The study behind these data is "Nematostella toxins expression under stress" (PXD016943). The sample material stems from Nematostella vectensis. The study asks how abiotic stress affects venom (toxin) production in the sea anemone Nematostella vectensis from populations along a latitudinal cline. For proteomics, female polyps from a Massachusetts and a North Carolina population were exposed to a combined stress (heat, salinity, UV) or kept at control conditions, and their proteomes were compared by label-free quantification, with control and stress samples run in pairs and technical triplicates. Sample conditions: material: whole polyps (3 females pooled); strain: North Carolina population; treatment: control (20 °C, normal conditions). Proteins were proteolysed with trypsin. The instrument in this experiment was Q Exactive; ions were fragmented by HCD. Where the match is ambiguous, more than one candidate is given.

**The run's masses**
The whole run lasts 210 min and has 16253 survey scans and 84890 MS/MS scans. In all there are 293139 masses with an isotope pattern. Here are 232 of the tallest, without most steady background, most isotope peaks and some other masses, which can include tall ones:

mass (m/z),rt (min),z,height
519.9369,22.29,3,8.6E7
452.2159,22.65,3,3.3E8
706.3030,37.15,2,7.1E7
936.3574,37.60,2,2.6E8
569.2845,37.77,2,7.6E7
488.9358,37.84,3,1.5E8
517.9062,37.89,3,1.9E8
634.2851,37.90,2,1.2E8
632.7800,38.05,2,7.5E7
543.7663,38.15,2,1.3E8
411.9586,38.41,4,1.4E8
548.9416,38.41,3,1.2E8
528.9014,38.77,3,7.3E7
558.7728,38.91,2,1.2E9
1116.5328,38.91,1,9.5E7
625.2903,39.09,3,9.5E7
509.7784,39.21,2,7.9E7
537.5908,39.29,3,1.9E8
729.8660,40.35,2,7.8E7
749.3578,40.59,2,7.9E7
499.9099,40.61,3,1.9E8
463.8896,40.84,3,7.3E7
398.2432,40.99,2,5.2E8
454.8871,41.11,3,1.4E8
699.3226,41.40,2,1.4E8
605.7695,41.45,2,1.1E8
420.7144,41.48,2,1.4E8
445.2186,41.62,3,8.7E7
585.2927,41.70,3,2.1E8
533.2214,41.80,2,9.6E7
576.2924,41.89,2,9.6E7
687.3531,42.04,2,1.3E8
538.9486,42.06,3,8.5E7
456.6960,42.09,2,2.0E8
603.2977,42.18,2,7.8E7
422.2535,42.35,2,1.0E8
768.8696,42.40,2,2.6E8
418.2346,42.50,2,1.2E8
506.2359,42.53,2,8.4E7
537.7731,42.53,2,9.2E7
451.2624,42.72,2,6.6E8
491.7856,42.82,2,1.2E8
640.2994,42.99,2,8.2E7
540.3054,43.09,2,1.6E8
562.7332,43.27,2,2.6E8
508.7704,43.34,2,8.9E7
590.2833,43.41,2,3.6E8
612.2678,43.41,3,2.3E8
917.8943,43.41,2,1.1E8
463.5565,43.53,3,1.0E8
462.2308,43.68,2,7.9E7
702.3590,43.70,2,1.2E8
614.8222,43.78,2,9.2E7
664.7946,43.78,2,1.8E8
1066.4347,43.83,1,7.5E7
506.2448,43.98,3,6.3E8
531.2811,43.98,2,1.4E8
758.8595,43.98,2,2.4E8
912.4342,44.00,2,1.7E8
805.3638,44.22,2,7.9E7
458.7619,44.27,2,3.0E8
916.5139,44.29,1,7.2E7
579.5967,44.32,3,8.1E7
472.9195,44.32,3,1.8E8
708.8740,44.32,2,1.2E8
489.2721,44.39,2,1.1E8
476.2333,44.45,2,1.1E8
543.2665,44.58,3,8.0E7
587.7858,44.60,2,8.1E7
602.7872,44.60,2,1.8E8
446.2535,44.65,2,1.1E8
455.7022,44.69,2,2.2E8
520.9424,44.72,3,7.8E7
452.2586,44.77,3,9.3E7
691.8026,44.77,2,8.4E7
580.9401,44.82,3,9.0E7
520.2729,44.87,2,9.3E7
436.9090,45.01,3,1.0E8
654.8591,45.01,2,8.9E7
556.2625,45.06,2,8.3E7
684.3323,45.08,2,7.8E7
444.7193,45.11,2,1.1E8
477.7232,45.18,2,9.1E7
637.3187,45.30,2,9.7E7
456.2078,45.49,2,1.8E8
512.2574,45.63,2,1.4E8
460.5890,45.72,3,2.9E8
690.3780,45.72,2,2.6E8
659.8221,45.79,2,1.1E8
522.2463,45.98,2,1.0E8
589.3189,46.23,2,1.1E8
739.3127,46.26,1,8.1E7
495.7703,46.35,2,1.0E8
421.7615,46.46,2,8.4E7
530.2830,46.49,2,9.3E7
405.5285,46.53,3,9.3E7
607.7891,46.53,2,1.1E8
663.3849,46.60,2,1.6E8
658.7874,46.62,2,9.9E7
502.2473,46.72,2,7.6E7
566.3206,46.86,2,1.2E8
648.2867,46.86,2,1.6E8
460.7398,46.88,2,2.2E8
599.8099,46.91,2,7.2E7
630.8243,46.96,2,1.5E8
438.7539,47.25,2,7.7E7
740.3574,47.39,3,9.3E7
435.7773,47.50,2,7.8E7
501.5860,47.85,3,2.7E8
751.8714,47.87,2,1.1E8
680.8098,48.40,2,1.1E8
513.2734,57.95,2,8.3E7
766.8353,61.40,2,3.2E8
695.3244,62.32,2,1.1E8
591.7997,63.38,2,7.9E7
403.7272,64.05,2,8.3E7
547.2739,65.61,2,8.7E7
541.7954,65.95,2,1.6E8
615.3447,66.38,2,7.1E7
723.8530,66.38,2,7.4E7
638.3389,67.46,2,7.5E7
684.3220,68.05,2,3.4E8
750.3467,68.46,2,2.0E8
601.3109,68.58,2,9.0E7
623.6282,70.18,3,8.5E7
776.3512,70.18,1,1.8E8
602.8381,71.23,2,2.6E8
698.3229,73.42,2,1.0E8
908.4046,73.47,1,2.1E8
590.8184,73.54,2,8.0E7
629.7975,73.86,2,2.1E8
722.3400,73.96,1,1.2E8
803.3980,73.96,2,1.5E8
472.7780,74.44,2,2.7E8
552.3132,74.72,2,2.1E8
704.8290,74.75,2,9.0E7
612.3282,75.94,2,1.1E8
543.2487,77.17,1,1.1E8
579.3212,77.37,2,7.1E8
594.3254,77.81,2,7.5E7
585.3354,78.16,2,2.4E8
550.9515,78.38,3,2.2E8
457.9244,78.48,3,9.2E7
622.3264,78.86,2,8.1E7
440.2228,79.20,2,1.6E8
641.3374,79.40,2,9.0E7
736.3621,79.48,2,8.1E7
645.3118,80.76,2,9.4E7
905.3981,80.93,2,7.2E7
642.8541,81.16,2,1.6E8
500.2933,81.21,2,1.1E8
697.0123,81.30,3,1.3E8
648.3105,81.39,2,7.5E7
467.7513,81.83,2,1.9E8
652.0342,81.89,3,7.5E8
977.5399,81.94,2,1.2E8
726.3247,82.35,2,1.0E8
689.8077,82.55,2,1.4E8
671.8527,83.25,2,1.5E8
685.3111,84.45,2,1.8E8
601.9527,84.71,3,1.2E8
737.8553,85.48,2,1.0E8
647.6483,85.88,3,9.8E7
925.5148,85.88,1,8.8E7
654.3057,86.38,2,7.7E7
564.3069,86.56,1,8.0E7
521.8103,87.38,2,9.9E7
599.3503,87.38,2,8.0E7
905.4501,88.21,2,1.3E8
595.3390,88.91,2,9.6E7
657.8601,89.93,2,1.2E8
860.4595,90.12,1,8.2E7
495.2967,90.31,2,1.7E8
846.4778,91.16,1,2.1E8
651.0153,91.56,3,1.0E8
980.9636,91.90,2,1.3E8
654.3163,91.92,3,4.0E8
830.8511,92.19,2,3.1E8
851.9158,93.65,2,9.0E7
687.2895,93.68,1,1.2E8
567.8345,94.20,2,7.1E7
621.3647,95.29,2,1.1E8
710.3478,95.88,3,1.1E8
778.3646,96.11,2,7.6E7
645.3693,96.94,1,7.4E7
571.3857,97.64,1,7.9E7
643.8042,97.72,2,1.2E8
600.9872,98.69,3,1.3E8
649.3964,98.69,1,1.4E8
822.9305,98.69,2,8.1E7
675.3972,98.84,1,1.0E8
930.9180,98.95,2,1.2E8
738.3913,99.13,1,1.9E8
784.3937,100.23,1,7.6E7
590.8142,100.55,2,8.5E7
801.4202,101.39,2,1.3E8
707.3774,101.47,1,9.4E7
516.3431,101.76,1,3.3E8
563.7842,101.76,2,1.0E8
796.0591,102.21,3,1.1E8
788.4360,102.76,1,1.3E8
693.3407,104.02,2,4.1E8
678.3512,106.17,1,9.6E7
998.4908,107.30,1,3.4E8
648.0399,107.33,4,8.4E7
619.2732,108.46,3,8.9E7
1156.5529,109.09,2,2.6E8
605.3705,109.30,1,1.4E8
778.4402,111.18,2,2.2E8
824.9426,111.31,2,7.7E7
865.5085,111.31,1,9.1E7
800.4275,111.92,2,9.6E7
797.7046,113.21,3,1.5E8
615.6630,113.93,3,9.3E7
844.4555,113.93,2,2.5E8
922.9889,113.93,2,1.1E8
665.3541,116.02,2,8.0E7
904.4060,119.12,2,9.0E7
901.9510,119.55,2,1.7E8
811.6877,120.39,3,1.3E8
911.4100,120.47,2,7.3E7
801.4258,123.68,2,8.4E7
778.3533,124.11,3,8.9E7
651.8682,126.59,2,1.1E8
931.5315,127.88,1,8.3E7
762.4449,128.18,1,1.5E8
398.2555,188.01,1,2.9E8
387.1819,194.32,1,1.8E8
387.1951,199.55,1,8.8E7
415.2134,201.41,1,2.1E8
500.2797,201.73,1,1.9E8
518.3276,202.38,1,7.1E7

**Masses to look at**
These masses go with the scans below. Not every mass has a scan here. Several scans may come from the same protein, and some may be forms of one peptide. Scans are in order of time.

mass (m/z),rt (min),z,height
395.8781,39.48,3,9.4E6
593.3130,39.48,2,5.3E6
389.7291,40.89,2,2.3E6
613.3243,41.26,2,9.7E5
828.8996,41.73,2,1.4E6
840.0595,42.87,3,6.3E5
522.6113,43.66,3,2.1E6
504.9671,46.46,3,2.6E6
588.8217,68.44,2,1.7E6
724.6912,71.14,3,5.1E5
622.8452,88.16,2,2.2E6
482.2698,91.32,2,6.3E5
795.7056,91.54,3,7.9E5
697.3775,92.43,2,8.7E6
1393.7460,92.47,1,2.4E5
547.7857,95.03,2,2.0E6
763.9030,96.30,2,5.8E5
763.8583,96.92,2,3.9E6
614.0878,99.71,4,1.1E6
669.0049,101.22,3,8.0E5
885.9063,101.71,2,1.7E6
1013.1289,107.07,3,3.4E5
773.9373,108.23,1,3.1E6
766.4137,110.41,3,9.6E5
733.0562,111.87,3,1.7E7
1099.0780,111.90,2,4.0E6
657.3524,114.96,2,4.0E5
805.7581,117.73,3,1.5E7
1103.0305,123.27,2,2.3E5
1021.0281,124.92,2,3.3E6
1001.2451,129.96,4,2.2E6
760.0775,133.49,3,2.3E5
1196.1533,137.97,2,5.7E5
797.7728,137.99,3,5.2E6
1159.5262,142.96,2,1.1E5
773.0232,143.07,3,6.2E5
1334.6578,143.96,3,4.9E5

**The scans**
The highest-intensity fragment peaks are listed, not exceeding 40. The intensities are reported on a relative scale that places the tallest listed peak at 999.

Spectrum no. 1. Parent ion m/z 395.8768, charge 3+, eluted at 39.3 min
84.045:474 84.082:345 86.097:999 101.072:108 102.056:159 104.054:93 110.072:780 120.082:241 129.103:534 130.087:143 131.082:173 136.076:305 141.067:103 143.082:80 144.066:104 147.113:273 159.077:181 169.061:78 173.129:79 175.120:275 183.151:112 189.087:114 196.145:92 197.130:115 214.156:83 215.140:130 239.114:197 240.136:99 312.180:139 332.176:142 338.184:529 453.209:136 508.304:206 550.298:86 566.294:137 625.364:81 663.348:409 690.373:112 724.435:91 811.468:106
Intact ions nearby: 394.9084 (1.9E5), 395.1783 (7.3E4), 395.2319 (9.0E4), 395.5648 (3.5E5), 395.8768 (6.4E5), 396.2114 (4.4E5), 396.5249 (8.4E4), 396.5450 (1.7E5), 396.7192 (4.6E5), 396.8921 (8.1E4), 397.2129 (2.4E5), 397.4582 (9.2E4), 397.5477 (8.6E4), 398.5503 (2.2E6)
Interpreted peaks: 175.120 [y1], 338.184 [y2], 453.209 [y3], 566.294 [y4], 663.348 [y5], 332.176 [y5(2+)], 169.061 [b2-NH3], 101.072 [a1], 239.114 [internal TH], 84.045 [Q-NH3 immonium], 86.097 [L/I immonium], 110.072 [H immonium], 136.076 [Y immonium]
Likeliest peptide: QGVTHPIDYR
Match probability: 99%

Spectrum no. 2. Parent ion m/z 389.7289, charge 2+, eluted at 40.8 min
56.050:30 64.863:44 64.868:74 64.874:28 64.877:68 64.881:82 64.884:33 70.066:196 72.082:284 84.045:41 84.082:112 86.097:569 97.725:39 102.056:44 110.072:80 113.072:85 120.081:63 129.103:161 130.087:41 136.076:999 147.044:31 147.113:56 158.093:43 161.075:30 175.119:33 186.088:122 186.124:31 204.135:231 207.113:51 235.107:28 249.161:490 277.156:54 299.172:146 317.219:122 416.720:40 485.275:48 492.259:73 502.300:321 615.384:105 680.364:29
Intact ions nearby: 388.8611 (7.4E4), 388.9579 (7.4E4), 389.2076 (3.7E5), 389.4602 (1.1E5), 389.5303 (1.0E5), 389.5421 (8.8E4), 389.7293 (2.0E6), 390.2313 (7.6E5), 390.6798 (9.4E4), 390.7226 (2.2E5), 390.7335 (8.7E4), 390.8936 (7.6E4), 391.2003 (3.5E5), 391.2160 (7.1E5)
Interpreted peaks: 147.113 [y1], 204.135 [y2], 317.219 [y3], 502.300 [y5], 277.156 [b2], 129.103 [y1-H2O], 130.087 [y1-NH3], 186.124 [y2-H2O], 485.275 [y5-NH3], 249.161 [a2], 158.093 [internal QG-CO], 186.088 [internal QG], 299.172 [internal QGI], 84.045 [Q-NH3 immonium], 84.082 [K-NH3 immonium], 86.097 [L/I immonium], 136.076 [Y immonium]
Likeliest peptide: IYQGIGK
Match probability: 60%
Could also be: something unlisted (confidence 40%)

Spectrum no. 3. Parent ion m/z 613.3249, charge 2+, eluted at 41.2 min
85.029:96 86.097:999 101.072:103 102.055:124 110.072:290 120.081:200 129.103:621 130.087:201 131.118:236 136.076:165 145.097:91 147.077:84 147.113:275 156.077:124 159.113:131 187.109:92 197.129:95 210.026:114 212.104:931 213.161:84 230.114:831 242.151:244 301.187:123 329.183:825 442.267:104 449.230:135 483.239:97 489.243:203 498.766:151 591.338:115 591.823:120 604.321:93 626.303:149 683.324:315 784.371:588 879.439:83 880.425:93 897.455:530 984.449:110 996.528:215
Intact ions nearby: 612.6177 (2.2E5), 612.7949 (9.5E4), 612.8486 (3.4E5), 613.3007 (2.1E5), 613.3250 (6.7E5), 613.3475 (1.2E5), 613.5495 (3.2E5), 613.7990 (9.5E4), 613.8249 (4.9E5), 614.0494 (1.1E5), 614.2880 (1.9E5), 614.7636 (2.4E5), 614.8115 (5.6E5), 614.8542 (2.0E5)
Interpreted peaks: 147.113 [y1], 489.243 [y5], 626.303 [y6], 683.324 [y7], 784.371 [y8], 897.455 [y9], 449.230 [y9(2+)], 996.528 [y10], 498.766 [y10(2+)], 230.114 [b2], 329.183 [b3], 442.267 [b4], 129.103 [y1-H2O], 130.087 [y1-NH3], 879.439 [y9-H2O], 880.425 [y9-NH3], 212.104 [b2-H2O], 301.187 [a3], 213.161 [internal VL], 86.097 [L/I immonium], 110.072 [H immonium]
Likeliest peptide: [Carbamyl]-SVVLTGHGGNNK
Match probability: 85%
Could also be: something unlisted (confidence 15%)

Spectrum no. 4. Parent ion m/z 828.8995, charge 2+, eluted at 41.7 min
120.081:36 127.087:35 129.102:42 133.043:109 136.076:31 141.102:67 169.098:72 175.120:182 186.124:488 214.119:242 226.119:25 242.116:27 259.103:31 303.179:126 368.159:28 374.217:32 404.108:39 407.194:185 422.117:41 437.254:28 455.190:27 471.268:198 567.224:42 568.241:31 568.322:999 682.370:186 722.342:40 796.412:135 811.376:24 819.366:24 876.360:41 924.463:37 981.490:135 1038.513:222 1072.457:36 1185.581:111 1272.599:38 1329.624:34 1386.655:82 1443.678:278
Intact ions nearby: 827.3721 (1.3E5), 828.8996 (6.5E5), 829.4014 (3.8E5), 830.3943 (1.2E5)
Interpreted peaks: 175.120 [y1], 303.179 [y2], 374.217 [y3], 471.268 [y4], 568.322 [y5], 682.370 [y6], 796.412 [y7], 924.463 [y8], 981.490 [y9], 1038.513 [y10], 1185.581 [y11], 1329.624 [y13], 1386.655 [y14], 1443.678 [y15], 722.342 [y15(2+)], 214.119 [b2], 368.159 [b5-NH3], 455.190 [b6-NH3], 1072.457 [b12-NH3], 186.124 [a2], 141.102 [internal PA-CO], 169.098 [internal PA], 259.103 [internal GGGS], 120.081 [F immonium]
Likeliest peptide: NVGGGSFGGQNNPPAQR
Match probability: 99%

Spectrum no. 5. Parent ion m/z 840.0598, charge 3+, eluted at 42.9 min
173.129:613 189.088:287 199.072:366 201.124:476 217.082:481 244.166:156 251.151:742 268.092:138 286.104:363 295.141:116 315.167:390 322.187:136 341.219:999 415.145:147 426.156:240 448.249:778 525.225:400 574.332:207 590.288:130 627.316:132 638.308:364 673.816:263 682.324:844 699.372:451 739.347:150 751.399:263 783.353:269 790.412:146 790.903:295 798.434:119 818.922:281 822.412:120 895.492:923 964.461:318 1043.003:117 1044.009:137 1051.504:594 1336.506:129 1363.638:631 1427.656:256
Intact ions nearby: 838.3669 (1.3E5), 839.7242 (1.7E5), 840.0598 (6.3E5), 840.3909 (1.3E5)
Interpreted peaks: 244.166 [y2], 341.219 [y3], 699.372 [y6], 798.434 [y7], 895.492 [y8], 448.249 [y8(2+)], 1043.003 [y19(2+)], 217.082 [b2], 199.072 [b2-H2O], 286.104 [b3-H2O], 415.145 [b4-H2O], 189.088 [a2]
Likeliest peptide: DTSEGTQTETKDEAEPVTEQPPK with an M+1 precursor
Match probability: 85%
Could also be: something unlisted (confidence 15%)

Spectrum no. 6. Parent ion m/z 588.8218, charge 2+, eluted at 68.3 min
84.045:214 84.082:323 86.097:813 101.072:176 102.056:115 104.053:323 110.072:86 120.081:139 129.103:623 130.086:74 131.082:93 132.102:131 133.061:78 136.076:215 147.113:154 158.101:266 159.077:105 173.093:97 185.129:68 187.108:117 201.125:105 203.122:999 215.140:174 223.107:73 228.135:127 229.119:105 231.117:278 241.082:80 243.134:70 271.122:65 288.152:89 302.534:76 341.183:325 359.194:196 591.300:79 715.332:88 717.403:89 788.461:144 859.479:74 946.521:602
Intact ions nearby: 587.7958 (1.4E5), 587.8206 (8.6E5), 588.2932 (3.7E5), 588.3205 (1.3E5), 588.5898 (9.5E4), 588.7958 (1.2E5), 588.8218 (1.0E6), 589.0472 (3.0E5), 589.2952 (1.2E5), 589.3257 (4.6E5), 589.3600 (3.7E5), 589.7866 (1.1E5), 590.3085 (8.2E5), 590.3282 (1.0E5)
Interpreted peaks: 147.113 [y1], 717.403 [y6], 788.461 [y7], 859.479 [y8], 946.521 [y9], 231.117 [b2], 129.103 [y1-H2O], 130.086 [y1-NH3], 203.122 [a2], 131.082 [internal SA-CO], 159.077 [internal SA], 173.093 [internal AT], 187.108 [internal VS], 215.140 [internal EL-CO], 243.134 [internal EL], 84.045 [E-H2O immonium], 84.082 [K-NH3 immonium], 86.097 [L/I immonium], 102.056 [E immonium], 104.053 [M immonium]
Likeliest peptide: MVSAATNELLK
Match probability: 99%

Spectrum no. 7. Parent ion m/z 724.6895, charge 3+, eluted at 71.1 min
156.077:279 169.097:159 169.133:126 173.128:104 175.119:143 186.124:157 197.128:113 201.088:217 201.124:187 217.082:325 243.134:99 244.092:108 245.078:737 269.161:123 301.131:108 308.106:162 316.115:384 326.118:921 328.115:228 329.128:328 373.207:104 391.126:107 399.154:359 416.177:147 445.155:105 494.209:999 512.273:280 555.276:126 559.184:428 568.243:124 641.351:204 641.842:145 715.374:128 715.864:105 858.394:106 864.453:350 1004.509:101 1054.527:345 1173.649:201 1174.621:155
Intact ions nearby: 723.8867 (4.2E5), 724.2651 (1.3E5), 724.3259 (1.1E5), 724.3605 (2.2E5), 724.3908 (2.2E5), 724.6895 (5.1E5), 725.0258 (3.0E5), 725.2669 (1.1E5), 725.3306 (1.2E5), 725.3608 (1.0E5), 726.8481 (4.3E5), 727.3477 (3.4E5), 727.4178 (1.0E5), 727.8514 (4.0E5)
Interpreted peaks: 156.077 [y1], 269.161 [y2], 715.864 [y12(2+)], 864.453 [y15(2+)], 245.078 [b2], 316.115 [b3], 445.155 [b4], 217.082 [a2], 555.276 [internal PVTEQ]
Likeliest peptide: DEAEPVTEQPPKEVQPELH
Match probability: 90%

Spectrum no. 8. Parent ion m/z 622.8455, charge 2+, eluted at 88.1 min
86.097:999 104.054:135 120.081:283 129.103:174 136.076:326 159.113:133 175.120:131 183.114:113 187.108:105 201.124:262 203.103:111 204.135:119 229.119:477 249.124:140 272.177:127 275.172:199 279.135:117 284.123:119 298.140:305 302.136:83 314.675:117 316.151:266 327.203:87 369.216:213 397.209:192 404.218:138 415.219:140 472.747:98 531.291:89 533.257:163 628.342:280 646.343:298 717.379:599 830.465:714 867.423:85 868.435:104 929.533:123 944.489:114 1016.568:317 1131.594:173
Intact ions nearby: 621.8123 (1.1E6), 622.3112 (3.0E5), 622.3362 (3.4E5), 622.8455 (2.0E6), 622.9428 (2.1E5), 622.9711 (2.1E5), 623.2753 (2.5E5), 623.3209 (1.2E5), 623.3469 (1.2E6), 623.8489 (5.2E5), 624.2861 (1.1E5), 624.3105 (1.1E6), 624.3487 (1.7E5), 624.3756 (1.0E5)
Interpreted peaks: 204.135 [y2], 275.172 [y3], 404.218 [y4], 533.257 [y5], 646.343 [y6], 717.379 [y7], 830.465 [y8], 929.533 [y9], 1016.568 [y10], 1131.594 [y11], 229.119 [b2], 316.151 [b3], 415.219 [b4], 129.103 [y1-H2O], 187.108 [y2-NH3], 298.140 [b3-H2O], 397.209 [b4-H2O], 201.124 [a2], 284.123 [internal DSV-H2O], 302.136 [internal DSV], 86.097 [L/I immonium]
Likeliest peptide: IDSVLALEEAGK
Match probability: 99%

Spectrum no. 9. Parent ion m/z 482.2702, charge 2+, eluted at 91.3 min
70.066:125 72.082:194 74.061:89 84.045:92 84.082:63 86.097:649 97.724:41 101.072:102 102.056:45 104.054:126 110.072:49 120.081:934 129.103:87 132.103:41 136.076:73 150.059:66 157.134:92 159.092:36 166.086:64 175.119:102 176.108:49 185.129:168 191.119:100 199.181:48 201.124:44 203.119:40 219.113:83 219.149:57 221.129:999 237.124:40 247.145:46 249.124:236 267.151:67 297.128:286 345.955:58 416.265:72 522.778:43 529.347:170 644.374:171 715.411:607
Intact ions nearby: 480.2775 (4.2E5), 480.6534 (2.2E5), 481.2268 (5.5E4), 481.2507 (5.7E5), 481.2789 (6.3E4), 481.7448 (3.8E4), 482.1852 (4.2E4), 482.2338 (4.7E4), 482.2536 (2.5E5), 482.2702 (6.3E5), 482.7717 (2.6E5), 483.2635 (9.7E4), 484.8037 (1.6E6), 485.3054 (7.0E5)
Interpreted peaks: 175.119 [y1], 416.265 [y3], 529.347 [y4], 644.374 [y5], 715.411 [y6], 249.124 [b2], 74.061 [a1], 221.129 [a2], 191.119 [internal FA-CO], 219.113 [internal FA], 84.045 [Q-NH3 immonium], 86.097 [L/I immonium], 101.072 [Q immonium], 120.081 [F immonium]
Likeliest peptide: TFADLLQR
Match probability: 99%

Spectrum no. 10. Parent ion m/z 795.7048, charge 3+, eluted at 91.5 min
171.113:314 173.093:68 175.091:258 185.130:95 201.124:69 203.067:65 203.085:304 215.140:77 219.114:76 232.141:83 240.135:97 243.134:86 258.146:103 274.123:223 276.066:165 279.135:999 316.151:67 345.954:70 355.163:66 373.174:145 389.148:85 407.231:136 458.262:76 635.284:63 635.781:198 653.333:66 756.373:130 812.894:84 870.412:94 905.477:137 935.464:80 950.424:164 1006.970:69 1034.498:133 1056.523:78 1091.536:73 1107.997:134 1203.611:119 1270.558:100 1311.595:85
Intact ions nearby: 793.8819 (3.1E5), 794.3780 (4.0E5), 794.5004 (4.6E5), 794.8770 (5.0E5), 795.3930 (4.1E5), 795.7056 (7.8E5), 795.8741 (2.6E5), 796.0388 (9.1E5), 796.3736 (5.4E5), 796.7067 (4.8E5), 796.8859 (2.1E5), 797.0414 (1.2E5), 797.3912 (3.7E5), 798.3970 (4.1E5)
Interpreted peaks: none made
Likeliest peptide: no peptide assigned

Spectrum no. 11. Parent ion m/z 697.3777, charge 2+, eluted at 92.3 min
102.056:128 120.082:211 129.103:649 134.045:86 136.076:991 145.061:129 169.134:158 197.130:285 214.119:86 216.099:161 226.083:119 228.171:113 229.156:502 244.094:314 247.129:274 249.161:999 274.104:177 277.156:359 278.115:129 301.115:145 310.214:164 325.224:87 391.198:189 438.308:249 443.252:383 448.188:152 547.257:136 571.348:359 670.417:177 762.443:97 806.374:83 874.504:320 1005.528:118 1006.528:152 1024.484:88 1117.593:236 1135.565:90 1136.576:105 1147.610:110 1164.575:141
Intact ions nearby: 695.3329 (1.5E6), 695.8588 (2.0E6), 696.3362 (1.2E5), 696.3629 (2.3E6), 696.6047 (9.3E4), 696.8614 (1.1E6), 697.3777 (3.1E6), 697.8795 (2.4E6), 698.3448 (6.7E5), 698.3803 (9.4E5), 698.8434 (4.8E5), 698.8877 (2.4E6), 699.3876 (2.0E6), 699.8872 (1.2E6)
Interpreted peaks: 134.045 [y1], 247.129 [y2], 443.252 [y4], 571.348 [y5], 670.417 [y6], 874.504 [y8], 1117.593 [y10], 277.156 [b2], 391.198 [b3], 1147.610 [b10], 806.374 [b7-NH3], 249.161 [a2], 169.134 [internal PV-CO], 197.130 [internal PV], 216.099 [internal NE-CO], 226.083 [internal NE-H2O], 228.171 [internal VK], 244.094 [internal NE], 278.115 [internal YN], 301.115 [internal NEG], 310.214 [internal PVI], 325.224 [internal VKP], 438.308 [internal KPVI], 448.188 [internal NEGF], 102.056 [E immonium], 120.082 [F immonium], 136.076 [Y immonium]
Likeliest peptide: LYNEGFVKPVID
Match probability: 99%

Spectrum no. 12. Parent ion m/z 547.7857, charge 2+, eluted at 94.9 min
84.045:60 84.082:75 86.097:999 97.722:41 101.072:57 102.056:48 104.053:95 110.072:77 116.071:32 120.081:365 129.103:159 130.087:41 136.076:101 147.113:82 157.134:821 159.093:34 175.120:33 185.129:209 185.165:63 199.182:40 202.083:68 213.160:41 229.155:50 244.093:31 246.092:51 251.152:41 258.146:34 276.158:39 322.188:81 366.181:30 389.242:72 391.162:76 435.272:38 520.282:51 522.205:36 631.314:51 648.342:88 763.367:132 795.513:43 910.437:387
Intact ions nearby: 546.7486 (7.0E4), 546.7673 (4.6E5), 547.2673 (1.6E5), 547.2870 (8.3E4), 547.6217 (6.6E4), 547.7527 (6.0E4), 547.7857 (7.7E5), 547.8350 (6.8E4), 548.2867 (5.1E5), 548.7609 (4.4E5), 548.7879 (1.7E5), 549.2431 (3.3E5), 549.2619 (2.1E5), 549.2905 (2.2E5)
Interpreted peaks: 147.113 [y1], 276.158 [y2], 389.242 [y3], 520.282 [y4], 648.342 [y5], 763.367 [y6], 910.437 [y7], 185.129 [b2], 129.103 [y1-H2O], 130.087 [y1-NH3], 258.146 [y2-H2O], 631.314 [y5-NH3], 157.134 [a2], 244.093 [internal DQ], 391.162 [internal FDQ], 522.205 [internal FDQM], 84.045 [E-H2O immonium], 84.082 [K-NH3 immonium], 86.097 [L/I immonium], 101.072 [Q immonium], 102.056 [E immonium], 104.053 [M immonium], 120.081 [F immonium]
Likeliest peptide: AIFDQMLEK
Match probability: 99%

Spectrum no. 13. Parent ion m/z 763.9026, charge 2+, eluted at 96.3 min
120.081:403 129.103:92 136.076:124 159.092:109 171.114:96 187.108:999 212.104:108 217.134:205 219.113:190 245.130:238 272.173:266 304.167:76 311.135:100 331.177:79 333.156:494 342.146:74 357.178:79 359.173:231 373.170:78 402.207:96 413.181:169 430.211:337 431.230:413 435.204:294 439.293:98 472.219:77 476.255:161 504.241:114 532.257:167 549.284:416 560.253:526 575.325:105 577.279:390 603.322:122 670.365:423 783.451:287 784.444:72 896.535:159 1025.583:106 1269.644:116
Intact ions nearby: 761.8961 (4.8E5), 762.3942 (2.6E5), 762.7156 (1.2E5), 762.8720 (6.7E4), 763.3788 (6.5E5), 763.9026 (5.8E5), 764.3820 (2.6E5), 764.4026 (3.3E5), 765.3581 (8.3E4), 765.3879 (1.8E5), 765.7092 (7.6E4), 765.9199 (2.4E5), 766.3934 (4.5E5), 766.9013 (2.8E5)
Interpreted peaks: 272.173 [y2], 670.365 [y6], 783.451 [y7], 896.535 [y8], 1025.583 [y9], 1269.644 [y11], 373.170 [b4]
Likeliest peptide: SGLDEELIGNNIPR
Match probability: 99%

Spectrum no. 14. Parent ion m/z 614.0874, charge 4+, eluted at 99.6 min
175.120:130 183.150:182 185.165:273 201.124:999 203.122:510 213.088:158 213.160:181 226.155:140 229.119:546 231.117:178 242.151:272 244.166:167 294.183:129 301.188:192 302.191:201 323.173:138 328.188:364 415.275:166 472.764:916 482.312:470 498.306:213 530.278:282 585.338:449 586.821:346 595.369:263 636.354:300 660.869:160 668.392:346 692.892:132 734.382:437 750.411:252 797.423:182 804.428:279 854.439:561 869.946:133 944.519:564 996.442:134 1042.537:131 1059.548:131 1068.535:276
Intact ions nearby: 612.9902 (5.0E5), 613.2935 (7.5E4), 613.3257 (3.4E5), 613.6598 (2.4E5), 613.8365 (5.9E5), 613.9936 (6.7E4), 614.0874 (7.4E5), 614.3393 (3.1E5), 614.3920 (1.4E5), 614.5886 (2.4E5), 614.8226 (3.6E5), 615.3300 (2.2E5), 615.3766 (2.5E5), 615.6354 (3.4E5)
Interpreted peaks: 175.120 [y1], 734.382 [y7], 944.519 [y9], 472.764 [y9(2+)], 1059.548 [y10], 530.278 [y10(2+)], 586.821 [y11(2+)], 636.354 [y12(2+)], 692.892 [y13(2+)], 750.411 [y14(2+)], 498.306 [b4], 585.338 [b5], 797.423 [b7], 854.439 [b8], 1068.535 [b10], 185.165 [internal LV-CO], 201.124 [internal IS], 213.088 [internal PD], 213.160 [internal LV], 229.119 [internal DL], 328.188 [internal VDL]
Likeliest peptide: VREISPDGVDLVLDPLGGSETKR with an M+1 precursor
Match probability: 99%

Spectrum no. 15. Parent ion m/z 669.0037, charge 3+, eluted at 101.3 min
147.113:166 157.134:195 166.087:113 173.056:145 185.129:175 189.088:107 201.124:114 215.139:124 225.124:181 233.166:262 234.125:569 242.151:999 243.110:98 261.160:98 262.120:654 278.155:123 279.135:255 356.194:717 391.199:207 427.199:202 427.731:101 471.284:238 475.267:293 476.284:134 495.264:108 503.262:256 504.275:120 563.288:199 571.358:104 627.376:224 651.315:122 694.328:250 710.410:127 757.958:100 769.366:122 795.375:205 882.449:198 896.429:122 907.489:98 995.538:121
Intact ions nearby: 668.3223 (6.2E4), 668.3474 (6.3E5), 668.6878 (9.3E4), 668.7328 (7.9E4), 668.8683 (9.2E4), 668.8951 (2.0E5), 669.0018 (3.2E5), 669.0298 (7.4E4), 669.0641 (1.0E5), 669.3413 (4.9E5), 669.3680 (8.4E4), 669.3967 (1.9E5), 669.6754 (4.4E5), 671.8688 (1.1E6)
Interpreted peaks: 147.113 [y1], 278.155 [y2], 563.288 [y5], 694.328 [y6], 795.375 [y7], 896.429 [y8], 261.160 [b2], 503.262 [b4], 769.366 [b6], 882.449 [b7], 995.538 [b8], 233.166 [a2], 475.267 [a4]
Likeliest peptide: LFNQHELLNTTMGEVMK
Match probability: 99%

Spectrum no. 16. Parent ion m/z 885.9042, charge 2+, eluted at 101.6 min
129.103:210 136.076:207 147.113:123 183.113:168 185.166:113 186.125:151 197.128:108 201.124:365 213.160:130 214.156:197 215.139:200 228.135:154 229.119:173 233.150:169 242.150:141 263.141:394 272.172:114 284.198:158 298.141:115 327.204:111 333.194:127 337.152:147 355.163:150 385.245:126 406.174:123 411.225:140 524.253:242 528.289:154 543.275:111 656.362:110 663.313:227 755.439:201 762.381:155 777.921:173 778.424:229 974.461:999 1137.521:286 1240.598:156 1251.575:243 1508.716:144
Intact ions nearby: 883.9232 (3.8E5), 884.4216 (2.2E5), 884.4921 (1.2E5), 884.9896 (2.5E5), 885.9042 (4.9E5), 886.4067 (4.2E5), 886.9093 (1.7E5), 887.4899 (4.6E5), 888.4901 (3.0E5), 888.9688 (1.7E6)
Interpreted peaks: 147.113 [y1], 333.194 [y2], 663.313 [y5], 762.381 [y6], 974.461 [y8], 1137.521 [y9], 1251.575 [y10], 229.119 [b2], 129.103 [y1-H2O], 298.141 [b3-H2O], 355.163 [b4-H2O], 201.124 [a2], 406.174 [internal SGFN], 136.076 [Y immonium]
Likeliest peptide: EVSGFNYPDVSNEWK
Match probability: 90%

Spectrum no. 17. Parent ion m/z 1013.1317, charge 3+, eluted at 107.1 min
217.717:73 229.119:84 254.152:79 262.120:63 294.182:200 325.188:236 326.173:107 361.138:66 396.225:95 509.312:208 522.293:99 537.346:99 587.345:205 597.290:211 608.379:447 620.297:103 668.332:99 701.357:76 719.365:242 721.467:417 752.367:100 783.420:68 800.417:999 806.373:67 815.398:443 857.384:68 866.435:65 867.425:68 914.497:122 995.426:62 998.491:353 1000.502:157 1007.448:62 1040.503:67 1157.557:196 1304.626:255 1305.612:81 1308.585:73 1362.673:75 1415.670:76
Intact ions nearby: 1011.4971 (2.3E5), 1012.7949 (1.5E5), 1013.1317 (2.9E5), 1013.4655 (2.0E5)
Interpreted peaks: 294.182 [y2], 597.290 [y5], 668.332 [y6], 815.398 [y7], 1157.557 [y10], 1304.626 [y11], 752.367 [y13(2+)], 361.138 [b4], 1415.670 [y12-NH3]
Likeliest peptide: SASDLGQMKENQDEAQFDQVFASSEFK with an M+1 precursor
Match probability: 85%
Could also be: something unlisted (confidence 15%)

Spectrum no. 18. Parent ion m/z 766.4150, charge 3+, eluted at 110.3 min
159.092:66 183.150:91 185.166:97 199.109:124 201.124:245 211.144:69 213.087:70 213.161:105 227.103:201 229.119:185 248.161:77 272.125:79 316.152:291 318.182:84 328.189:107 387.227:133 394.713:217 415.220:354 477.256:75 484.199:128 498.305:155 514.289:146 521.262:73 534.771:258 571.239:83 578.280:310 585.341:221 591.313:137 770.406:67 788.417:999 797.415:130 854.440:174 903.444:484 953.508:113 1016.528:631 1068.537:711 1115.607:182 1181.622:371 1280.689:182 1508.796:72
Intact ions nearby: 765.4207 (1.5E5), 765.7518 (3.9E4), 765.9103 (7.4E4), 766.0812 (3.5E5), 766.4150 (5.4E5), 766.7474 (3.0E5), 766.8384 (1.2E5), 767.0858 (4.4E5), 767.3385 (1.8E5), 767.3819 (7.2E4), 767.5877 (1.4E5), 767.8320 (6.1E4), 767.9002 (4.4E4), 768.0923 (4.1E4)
Interpreted peaks: 248.161 [y2], 521.262 [y5], 578.280 [y6], 788.417 [y8], 394.713 [y8(2+)], 903.444 [y9], 1016.528 [y10], 1115.607 [y11], 498.305 [b4], 585.341 [b5], 797.415 [b7], 854.440 [b8], 953.508 [b9], 477.256 [b9(2+)], 1068.537 [b10], 534.771 [b10(2+)], 1181.622 [b11], 591.313 [b11(2+)], 1280.689 [b12], 1508.796 [b14], 770.406 [y8-H2O], 183.150 [internal PL-CO], 185.166 [internal LV-CO], 201.124 [internal IS], 211.144 [internal PL], 213.087 [internal PD], 213.161 [internal LV], 229.119 [internal DL], 272.125 [internal DGV], 328.189 [internal VDL]
Likeliest peptide: VREISPDGVDLVLDPLGGSETK with an M+1 precursor
Match probability: 99%

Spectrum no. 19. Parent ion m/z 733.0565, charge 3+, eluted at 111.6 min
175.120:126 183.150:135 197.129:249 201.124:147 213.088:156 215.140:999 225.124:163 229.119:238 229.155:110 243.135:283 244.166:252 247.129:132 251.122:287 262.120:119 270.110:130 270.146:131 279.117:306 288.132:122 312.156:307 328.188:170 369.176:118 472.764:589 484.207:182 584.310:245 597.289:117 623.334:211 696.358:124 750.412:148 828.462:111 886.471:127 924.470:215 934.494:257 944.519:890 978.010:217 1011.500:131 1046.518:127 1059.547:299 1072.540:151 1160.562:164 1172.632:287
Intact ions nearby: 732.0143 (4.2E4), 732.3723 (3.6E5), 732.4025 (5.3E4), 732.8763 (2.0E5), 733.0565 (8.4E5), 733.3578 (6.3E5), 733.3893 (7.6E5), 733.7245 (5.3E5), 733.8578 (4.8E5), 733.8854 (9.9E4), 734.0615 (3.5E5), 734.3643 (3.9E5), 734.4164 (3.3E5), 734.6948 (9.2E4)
Interpreted peaks: 175.120 [y1], 944.519 [y9], 472.764 [y9(2+)], 1059.547 [y10], 1172.632 [y11], 750.412 [y14(2+)], 828.462 [y16(2+)], 934.494 [y18(2+)], 623.334 [y18(3+)], 978.010 [y19(2+)], 243.135 [b2], 225.124 [b2-H2O], 312.156 [b3-H2O], 215.140 [a2], 201.124 [internal IS], 213.088 [internal PD], 229.119 [internal DL], 270.110 [internal PDG], 328.188 [internal VDL], 369.176 [internal PDGV], 484.207 [internal PDGVD], 597.289 [internal PDGVDL]
Likeliest peptide: EISPDGVDLVLDPLGGSETKR
Match probability: 90%

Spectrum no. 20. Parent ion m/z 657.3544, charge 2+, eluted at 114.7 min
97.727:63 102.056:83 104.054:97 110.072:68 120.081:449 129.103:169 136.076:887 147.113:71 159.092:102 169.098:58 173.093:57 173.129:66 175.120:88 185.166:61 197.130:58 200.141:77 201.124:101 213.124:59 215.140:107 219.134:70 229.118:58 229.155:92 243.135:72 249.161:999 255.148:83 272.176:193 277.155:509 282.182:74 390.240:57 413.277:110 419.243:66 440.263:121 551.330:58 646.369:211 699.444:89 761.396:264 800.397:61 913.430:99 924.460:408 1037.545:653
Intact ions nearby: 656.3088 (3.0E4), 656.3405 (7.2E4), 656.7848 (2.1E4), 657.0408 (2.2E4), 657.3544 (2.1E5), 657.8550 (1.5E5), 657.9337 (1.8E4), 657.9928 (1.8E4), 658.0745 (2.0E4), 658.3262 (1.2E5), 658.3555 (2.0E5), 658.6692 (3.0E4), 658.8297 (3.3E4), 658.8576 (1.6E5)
Interpreted peaks: 175.120 [y1], 272.176 [y2], 419.243 [y3], 646.369 [y5], 761.396 [y6], 924.460 [y7], 1037.545 [y8], 277.155 [b2], 390.240 [b3], 255.148 [y2-NH3], 249.161 [a2], 201.124 [internal DL-CO], 229.118 [internal DL], 120.081 [F immonium], 136.076 [Y immonium]
Likeliest peptide: YILYDLNFPR
Match probability: 99%

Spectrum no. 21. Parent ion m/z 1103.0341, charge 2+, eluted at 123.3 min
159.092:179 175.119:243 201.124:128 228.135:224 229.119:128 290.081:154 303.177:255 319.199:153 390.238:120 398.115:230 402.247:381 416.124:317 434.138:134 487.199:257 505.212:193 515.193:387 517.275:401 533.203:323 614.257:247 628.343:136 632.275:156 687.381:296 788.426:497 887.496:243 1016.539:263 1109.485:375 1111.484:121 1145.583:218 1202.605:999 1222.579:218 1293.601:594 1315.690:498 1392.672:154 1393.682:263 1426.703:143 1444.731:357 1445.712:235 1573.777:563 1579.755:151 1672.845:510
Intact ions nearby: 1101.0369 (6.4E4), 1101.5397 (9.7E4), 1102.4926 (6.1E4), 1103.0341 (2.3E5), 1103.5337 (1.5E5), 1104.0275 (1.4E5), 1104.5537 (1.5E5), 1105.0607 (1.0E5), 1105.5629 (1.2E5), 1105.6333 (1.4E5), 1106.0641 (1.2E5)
Interpreted peaks: 175.119 [y1], 303.177 [y3], 402.247 [y4], 517.275 [y5], 687.381 [y7], 788.426 [y8], 887.496 [y9], 1016.539 [y10], 1145.583 [y11], 1202.605 [y12], 1315.690 [y13], 1444.731 [y14], 1573.777 [y15], 1672.845 [y16], 290.081 [b2], 434.138 [b4], 533.203 [b5], 632.275 [b6], 416.124 [b4-H2O], 515.193 [b5-H2O], 614.257 [b6-H2O], 505.212 [a5], 201.124 [internal VT], 228.135 [internal VGA], 229.119 [internal VE]
Likeliest peptide: EC[Carbamidomethyl]SGVVEELGEEVTGIDVGAR
Match probability: 99%

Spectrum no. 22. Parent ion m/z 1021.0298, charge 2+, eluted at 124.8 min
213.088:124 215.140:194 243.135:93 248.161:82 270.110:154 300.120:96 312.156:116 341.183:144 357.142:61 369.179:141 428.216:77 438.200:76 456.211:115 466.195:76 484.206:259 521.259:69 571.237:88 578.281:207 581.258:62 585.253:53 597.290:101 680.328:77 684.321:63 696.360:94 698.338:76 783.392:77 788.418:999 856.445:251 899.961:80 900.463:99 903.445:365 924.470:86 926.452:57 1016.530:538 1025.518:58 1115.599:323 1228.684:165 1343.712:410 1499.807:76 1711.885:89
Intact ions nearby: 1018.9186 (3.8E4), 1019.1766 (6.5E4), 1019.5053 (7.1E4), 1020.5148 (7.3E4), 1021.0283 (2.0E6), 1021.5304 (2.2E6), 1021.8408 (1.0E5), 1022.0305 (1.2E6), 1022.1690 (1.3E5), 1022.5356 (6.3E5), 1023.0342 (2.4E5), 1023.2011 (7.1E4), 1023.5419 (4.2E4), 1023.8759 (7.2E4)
Relative to scan 19, the neutral mass is about 156.10 Da lighter. Shared peaks include scan 19's b2. Shifted by that mass, divided by the ion's charge: that scan's y9 to 788.418 (y8 here), y10 to 903.445 (y9 here), y11 to 1016.530 (y10 here), y18(2+) to 856.445 (y17(2+) here), y19(2+) to 899.961 (y18(2+) here).
Interpreted peaks: 248.161 [y2], 521.259 [y5], 578.281 [y6], 788.418 [y8], 903.445 [y9], 1016.530 [y10], 1115.599 [y11], 1228.684 [y12], 1343.712 [y13], 1499.807 [y15], 1711.885 [y17], 856.445 [y17(2+)], 899.961 [y18(2+)], 243.135 [b2], 698.338 [b7], 926.452 [b9], 1025.518 [b10], 312.156 [b3-H2O], 581.258 [b6-H2O], 680.328 [b7-H2O], 215.140 [a2], 213.088 [internal PD], 270.110 [internal PDG], 300.120 [internal SPD], 357.142 [internal SPDG], 369.179 [internal PDGV], 484.206 [internal PDGVD], 597.290 [internal PDGVDL], 900.463 [y18(2+)+i]
Likeliest peptide: EISPDGVDLVLDPLGGSETK
Match probability: 99%

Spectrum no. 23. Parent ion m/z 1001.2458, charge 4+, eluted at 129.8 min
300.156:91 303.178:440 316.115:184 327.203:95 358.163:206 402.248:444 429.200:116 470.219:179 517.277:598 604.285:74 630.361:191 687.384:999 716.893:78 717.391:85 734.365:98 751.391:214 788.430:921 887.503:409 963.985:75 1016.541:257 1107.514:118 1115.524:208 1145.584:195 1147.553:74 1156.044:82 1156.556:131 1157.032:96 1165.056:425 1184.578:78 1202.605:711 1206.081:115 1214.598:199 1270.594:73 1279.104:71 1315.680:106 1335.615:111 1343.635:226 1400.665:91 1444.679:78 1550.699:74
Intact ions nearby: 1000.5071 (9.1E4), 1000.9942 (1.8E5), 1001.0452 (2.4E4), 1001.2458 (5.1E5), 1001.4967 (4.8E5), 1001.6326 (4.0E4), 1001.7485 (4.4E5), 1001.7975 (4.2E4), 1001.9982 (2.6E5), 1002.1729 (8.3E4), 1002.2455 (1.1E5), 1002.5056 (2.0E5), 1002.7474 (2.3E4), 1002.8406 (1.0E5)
Interpreted peaks: 303.178 [y3], 402.248 [y4], 517.277 [y5], 630.361 [y6], 687.384 [y7], 788.430 [y8], 887.503 [y9], 1016.541 [y10], 1145.584 [y11], 1202.605 [y12], 1315.680 [y13], 470.219 [b4], 751.391 [b7], 716.893 [b13(2+)], 1115.524 [b20(2+)], 1165.056 [b21(2+)], 1214.598 [b22(2+)], 1279.104 [b23(2+)], 1343.635 [b24(2+)], 734.365 [b7-NH3], 1156.044 [b21-H2O(2+)], 1156.556 [b21-NH3(2+)], 1206.081 [b22-NH3(2+)], 1270.594 [b23-NH3(2+)], 300.156 [internal ELG], 316.115 [internal GEE], 358.163 [internal VEE], 429.200 [internal EELG], 717.391 [b13(2+)+i]
Likeliest peptide: QGHFPLAPKPPYVC[Carbamidomethyl]GFEC[Carbamidomethyl]SGVVEELGEEVTGIDVGAR with an M+1 precursor
Match probability: 99%

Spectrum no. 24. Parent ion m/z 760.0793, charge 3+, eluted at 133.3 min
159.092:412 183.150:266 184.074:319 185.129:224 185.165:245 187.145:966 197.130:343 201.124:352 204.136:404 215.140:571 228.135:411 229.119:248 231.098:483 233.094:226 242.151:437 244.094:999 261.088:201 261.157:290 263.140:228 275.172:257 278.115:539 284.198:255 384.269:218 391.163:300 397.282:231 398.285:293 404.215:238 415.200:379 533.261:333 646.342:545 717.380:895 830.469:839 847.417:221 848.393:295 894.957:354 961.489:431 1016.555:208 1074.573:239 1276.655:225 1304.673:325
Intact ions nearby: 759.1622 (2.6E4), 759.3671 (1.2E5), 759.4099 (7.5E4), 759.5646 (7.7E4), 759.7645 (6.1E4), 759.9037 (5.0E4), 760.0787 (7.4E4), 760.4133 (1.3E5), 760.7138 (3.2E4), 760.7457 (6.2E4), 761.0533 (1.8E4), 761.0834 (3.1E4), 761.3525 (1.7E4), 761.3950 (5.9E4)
Against scan 8, the neutral mass is about 1033.54 Da heavier. Shared peaks include scan 8's y2, y3, y4, y5, y6, y7, y8 and y10.
Interpreted peaks: 204.136 [y2], 275.172 [y3], 404.215 [y4], 533.261 [y5], 646.342 [y6], 717.380 [y7], 830.469 [y8], 1016.555 [y10], 278.115 [b2], 261.088 [b2-NH3], 284.198 [internal VLA], 397.282 [internal VLAL]
Likeliest peptide: YNEGFVKPVIDSVLALEEAGK
Match probability: 90%

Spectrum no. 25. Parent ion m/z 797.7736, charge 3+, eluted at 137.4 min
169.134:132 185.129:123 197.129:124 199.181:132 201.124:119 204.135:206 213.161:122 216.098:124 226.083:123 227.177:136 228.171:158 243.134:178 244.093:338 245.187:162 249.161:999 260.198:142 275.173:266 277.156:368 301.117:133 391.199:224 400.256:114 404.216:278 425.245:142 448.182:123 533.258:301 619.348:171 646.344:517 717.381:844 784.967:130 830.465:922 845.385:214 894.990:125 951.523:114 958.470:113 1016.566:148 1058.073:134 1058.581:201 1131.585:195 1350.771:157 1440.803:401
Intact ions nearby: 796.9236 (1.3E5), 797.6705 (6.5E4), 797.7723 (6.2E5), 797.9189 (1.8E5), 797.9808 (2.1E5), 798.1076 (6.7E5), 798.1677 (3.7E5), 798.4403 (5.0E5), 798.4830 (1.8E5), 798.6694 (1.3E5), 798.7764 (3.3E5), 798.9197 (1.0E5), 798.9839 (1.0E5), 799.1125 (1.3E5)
Compared with scan 24, the neutral mass is about 113.08 Da heavier. Shared peaks include scan 24's y2, y3, y4, y5, y6, y7, y8 and y10. Shifted by that mass: that scan's b2 to 391.199 (b3 here).
Interpreted peaks: 204.135 [y2], 275.173 [y3], 404.216 [y4], 533.258 [y5], 646.344 [y6], 717.381 [y7], 830.465 [y8], 1016.566 [y10], 1131.585 [y11], 1440.803 [y14], 1058.073 [y20(2+)], 277.156 [b2], 391.199 [b3], 249.161 [a2], 169.134 [internal PV-CO], 185.129 [internal LA], 197.129 [internal PV], 213.161 [internal VI], 216.098 [internal NE-CO], 226.083 [internal NE-H2O], 228.171 [internal VK], 243.134 [internal LE], 244.093 [internal NE], 301.117 [internal NEG], 448.182 [internal NEGF], 1058.581 [y20(2+)+i]
Likeliest peptide: LYNEGFVKPVIDSVLALEEAGK
Match probability: 99%

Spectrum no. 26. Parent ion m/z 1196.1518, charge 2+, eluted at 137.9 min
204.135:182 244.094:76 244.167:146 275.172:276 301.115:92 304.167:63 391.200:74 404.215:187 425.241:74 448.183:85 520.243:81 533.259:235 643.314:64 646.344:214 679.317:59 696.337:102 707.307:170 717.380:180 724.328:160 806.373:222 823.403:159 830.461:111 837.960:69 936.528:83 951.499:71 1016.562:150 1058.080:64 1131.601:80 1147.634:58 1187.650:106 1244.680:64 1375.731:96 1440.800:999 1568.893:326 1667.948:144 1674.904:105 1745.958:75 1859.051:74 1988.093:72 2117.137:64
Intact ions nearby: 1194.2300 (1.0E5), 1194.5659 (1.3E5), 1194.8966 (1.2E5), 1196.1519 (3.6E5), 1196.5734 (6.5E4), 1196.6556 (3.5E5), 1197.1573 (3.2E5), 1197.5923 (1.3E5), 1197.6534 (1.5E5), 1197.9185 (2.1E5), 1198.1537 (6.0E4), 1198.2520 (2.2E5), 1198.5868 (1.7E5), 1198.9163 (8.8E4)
Same neutral mass as scan 25, in a different charge state and at about the same time. The peaks in common include that scan's y5, y6, y7, y8, y10, y11, y14 and y20(2+).
Interpreted peaks: 204.135 [y2], 275.172 [y3], 404.215 [y4], 533.259 [y5], 646.344 [y6], 717.380 [y7], 830.461 [y8], 1016.562 [y10], 1131.601 [y11], 1244.680 [y12], 1440.800 [y14], 1568.893 [y15], 1667.948 [y16], 936.528 [y18(2+)], 1058.080 [y20(2+)], 391.200 [b3], 520.243 [b4], 724.328 [b6], 823.403 [b7], 951.499 [b8], 1147.634 [b10], 1375.731 [b12], 1674.904 [b15], 837.960 [b15(2+)], 1745.958 [b16], 1859.051 [b17], 1988.093 [b18], 2117.137 [b19], 707.307 [b6-NH3], 806.373 [b7-NH3], 696.337 [a6], 1187.650 [parent-NH3(2+)], 244.094 [internal NE], 301.115 [internal NEG], 304.167 [internal GFV], 425.241 [internal PVID], 448.183 [internal NEGF]
Likeliest peptide: LYNEGFVKPVIDSVLALEEAGK
Match probability: 99%

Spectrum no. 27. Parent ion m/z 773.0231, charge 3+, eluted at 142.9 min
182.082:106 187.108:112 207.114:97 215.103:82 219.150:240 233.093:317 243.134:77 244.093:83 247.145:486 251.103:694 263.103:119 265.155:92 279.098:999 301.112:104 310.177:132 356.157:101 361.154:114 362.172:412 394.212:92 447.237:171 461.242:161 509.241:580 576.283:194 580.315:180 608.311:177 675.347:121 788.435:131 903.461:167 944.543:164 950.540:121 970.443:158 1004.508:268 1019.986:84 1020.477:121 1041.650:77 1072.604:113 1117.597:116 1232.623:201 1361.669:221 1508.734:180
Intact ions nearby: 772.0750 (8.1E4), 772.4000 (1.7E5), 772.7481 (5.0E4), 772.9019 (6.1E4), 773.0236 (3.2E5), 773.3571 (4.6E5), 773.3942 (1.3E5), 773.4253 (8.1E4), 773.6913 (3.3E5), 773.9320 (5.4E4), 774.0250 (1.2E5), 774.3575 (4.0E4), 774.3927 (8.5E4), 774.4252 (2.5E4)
Interpreted peaks: 310.177 [y2], 447.237 [y3], 576.283 [y4], 675.347 [y5], 788.435 [y6], 903.461 [y7], 1004.508 [y8], 1117.597 [y9], 1232.623 [y10], 1361.669 [y11], 1508.734 [y12], 970.443 [y17(2+)], 1019.986 [y18(2+)], 279.098 [b2], 251.103 [a2], 187.108 [internal DV-CO], 215.103 [internal DV], 244.093 [internal GGE]
Likeliest peptide: YDVGGGEMFEDLTDLVEHYK
Match probability: 99%

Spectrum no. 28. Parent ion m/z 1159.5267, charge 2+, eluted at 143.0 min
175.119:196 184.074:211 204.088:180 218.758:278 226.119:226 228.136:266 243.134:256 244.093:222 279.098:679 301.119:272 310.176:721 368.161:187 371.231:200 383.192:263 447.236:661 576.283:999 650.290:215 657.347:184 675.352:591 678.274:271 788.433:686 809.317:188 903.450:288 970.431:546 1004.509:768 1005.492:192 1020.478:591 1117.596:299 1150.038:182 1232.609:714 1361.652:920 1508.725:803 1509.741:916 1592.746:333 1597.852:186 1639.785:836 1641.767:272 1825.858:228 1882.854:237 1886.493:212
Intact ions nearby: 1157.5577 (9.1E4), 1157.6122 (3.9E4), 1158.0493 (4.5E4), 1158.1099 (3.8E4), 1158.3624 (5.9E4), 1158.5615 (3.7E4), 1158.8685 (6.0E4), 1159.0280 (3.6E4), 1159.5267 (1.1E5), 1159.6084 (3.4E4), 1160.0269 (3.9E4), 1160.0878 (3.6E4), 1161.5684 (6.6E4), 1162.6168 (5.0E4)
Interpreted peaks: 310.176 [y2], 447.236 [y3], 576.283 [y4], 675.352 [y5], 788.433 [y6], 903.450 [y7], 1004.509 [y8], 1117.596 [y9], 1232.609 [y10], 1361.652 [y11], 1508.725 [y12], 1639.785 [y13], 1825.858 [y15], 1882.854 [y16], 970.431 [y17(2+)], 279.098 [b2], 678.274 [b7], 809.317 [b8], 657.347 [y5-H2O], 1150.038 [parent-H2O(2+)], 244.093 [internal GGE], 1509.741 [y12+i]
Likeliest peptide: YDVGGGEMFEDLTDLVEHYK with an M+1 precursor
Match probability: 99%

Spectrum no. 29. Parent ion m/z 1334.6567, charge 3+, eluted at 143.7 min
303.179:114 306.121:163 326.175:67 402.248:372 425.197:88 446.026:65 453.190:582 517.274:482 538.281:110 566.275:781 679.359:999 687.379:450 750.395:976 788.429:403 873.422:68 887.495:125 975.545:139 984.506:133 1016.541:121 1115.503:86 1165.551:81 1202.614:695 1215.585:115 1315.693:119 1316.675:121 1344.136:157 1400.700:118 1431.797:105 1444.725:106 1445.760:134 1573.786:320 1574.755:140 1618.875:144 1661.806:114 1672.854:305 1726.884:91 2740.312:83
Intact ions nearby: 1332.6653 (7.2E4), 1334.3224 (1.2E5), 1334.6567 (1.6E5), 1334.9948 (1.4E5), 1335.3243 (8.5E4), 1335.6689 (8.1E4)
Interpreted peaks: 303.179 [y3], 402.248 [y4], 517.274 [y5], 687.379 [y7], 788.429 [y8], 887.495 [y9], 1016.541 [y10], 1202.614 [y12], 1315.693 [y13], 1444.725 [y14], 1573.786 [y15], 1672.854 [y16], 1115.503 [b20(2+)], 306.121 [b3-NH3], 453.190 [b4-NH3], 1316.675 [b12-NH3]
Likeliest peptide: QGHFPLAPKPPYVC[Carbamidomethyl]GFEC[Carbamidomethyl]SGVVEELGEEVTGIDVGAR with an M+1 precursor
Match probability: 80%
Could also be: Q[Deamidated]GHFPLAPKPPYVC[Carbamidomethyl]GFEC[Carbamidomethyl]SGVVEELGEEVTGIDVGAR (confidence 5%)
The extra dalton could be deamidation or an isotope peak.

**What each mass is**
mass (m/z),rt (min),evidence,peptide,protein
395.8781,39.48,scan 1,QGVTHPIDYR,Enoyl reductase (ER) domain-containing protein (A7RMP3)
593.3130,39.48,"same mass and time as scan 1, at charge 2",QGVTHPIDYR,Enoyl reductase (ER) domain-containing protein (A7RMP3)
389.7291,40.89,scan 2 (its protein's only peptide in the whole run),IYQGIGK (uncertain),"CHAT domain-containing protein (A7RSS2), if the peptide is right (rests on one peptide)"
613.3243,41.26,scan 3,[Carbamyl]-SVVLTGHGGNNK,Enoyl reductase (ER) domain-containing protein (A7RMP3)
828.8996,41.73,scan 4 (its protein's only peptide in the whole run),NVGGGSFGGQNNPPAQR,Replication protein A subunit (A7SJL0) (rests on one peptide)
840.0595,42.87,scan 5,DTSEGTQTETKDEAEPVTEQPPK with an M+1 precursor,Enoyl reductase (ER) domain-containing protein (A7RMP3)
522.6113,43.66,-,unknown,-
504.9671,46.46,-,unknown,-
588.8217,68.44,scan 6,MVSAATNELLK,ADF-H domain-containing protein (A7SDL8)
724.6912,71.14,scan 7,DEAEPVTEQPPKEVQPELH,Enoyl reductase (ER) domain-containing protein (A7RMP3)
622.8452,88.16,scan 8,IDSVLALEEAGK,Enoyl reductase (ER) domain-containing protein (A7RMP3)
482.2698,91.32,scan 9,TFADLLQR,Enoyl reductase (ER) domain-containing protein (A7RMP3)
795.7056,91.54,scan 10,unknown,-
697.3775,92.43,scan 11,LYNEGFVKPVID,Enoyl reductase (ER) domain-containing protein (A7RMP3)
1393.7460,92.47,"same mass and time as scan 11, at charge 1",LYNEGFVKPVID,Enoyl reductase (ER) domain-containing protein (A7RMP3)
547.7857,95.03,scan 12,AIFDQMLEK,ADF-H domain-containing protein (A7SDL8)
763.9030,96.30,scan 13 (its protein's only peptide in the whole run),SGLDEELIGNNIPR,Cytochrome c oxidase assembly protein COX15 homolog (A7RII8) (rests on one peptide)
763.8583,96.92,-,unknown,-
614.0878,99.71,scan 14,VREISPDGVDLVLDPLGGSETKR with an M+1 precursor,Enoyl reductase (ER) domain-containing protein (A7RMP3)
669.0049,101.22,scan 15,LFNQHELLNTTMGEVMK,Enoyl reductase (ER) domain-containing protein (A7RMP3)
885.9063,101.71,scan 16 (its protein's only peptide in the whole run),EVSGFNYPDVSNEWK,MIR domain-containing protein (A7RSN3) (rests on one peptide)
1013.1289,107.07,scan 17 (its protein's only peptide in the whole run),SASDLGQMKENQDEAQFDQVFASSEFK with an M+1 precursor,Replication protein A subunit (A7SJL0) (rests on one peptide)
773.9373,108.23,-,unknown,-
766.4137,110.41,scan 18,VREISPDGVDLVLDPLGGSETK with an M+1 precursor,Enoyl reductase (ER) domain-containing protein (A7RMP3)
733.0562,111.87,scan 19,EISPDGVDLVLDPLGGSETKR,Enoyl reductase (ER) domain-containing protein (A7RMP3)
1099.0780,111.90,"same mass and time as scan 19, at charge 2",EISPDGVDLVLDPLGGSETKR,Enoyl reductase (ER) domain-containing protein (A7RMP3)
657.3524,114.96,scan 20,YILYDLNFPR,ADF-H domain-containing protein (A7SDL8)
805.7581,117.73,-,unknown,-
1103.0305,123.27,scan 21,EC[Carbamidomethyl]SGVVEELGEEVTGIDVGAR,Enoyl reductase (ER) domain-containing protein (A7RMP3)
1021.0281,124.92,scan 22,EISPDGVDLVLDPLGGSETK,Enoyl reductase (ER) domain-containing protein (A7RMP3)
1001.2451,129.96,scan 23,QGHFPLAPKPPYVC[Carbamidomethyl]GFEC[Carbamidomethyl]SGVVEELGEEVTGIDVGAR with an M+1 precursor,Enoyl reductase (ER) domain-containing protein (A7RMP3)
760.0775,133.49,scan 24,YNEGFVKPVIDSVLALEEAGK,Enoyl reductase (ER) domain-containing protein (A7RMP3)
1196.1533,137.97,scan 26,LYNEGFVKPVIDSVLALEEAGK,Enoyl reductase (ER) domain-containing protein (A7RMP3)
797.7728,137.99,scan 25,LYNEGFVKPVIDSVLALEEAGK,Enoyl reductase (ER) domain-containing protein (A7RMP3)
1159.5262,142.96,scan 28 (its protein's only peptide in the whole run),YDVGGGEMFEDLTDLVEHYK with an M+1 precursor,SH2 domain-containing protein (A7T4V9) (rests on one peptide)
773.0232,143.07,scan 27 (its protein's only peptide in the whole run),YDVGGGEMFEDLTDLVEHYK,SH2 domain-containing protein (A7T4V9) (rests on one peptide)
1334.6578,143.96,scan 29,QGHFPLAPKPPYVC[Carbamidomethyl]GFEC[Carbamidomethyl]SGVVEELGEEVTGIDVGAR with an M+1 precursor (uncertain),Enoyl reductase (ER) domain-containing protein (A7RMP3)

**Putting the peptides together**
- Scans 1, 3, 5, 7, 8, 9, 11, 14, 15, 18, 19, 21, 22, 23, 24, 25, 26 and 29: 16 peptides of Enoyl reductase (ER) domain-containing protein (NEMVEDRAFT_v1g86996, A7RMP3). These scans cover residues 8-37, 41-52, 78-122, 221-230, 238-260 and 327-365 of its 388 residues.
- Scans 4 and 17: 2 peptides of Replication protein A subunit (NEMVEDRAFT_v1g171280, A7SJL0). These scans cover residues 144-160 and 552-578 of its 626 residues.
- Scans 6, 12 and 20: 3 peptides of ADF-H domain-containing protein (NEMVEDRAFT_v1g227079, A7SDL8). These scans cover residues 59-67, 75-84 and 109-119 of its 149 residues.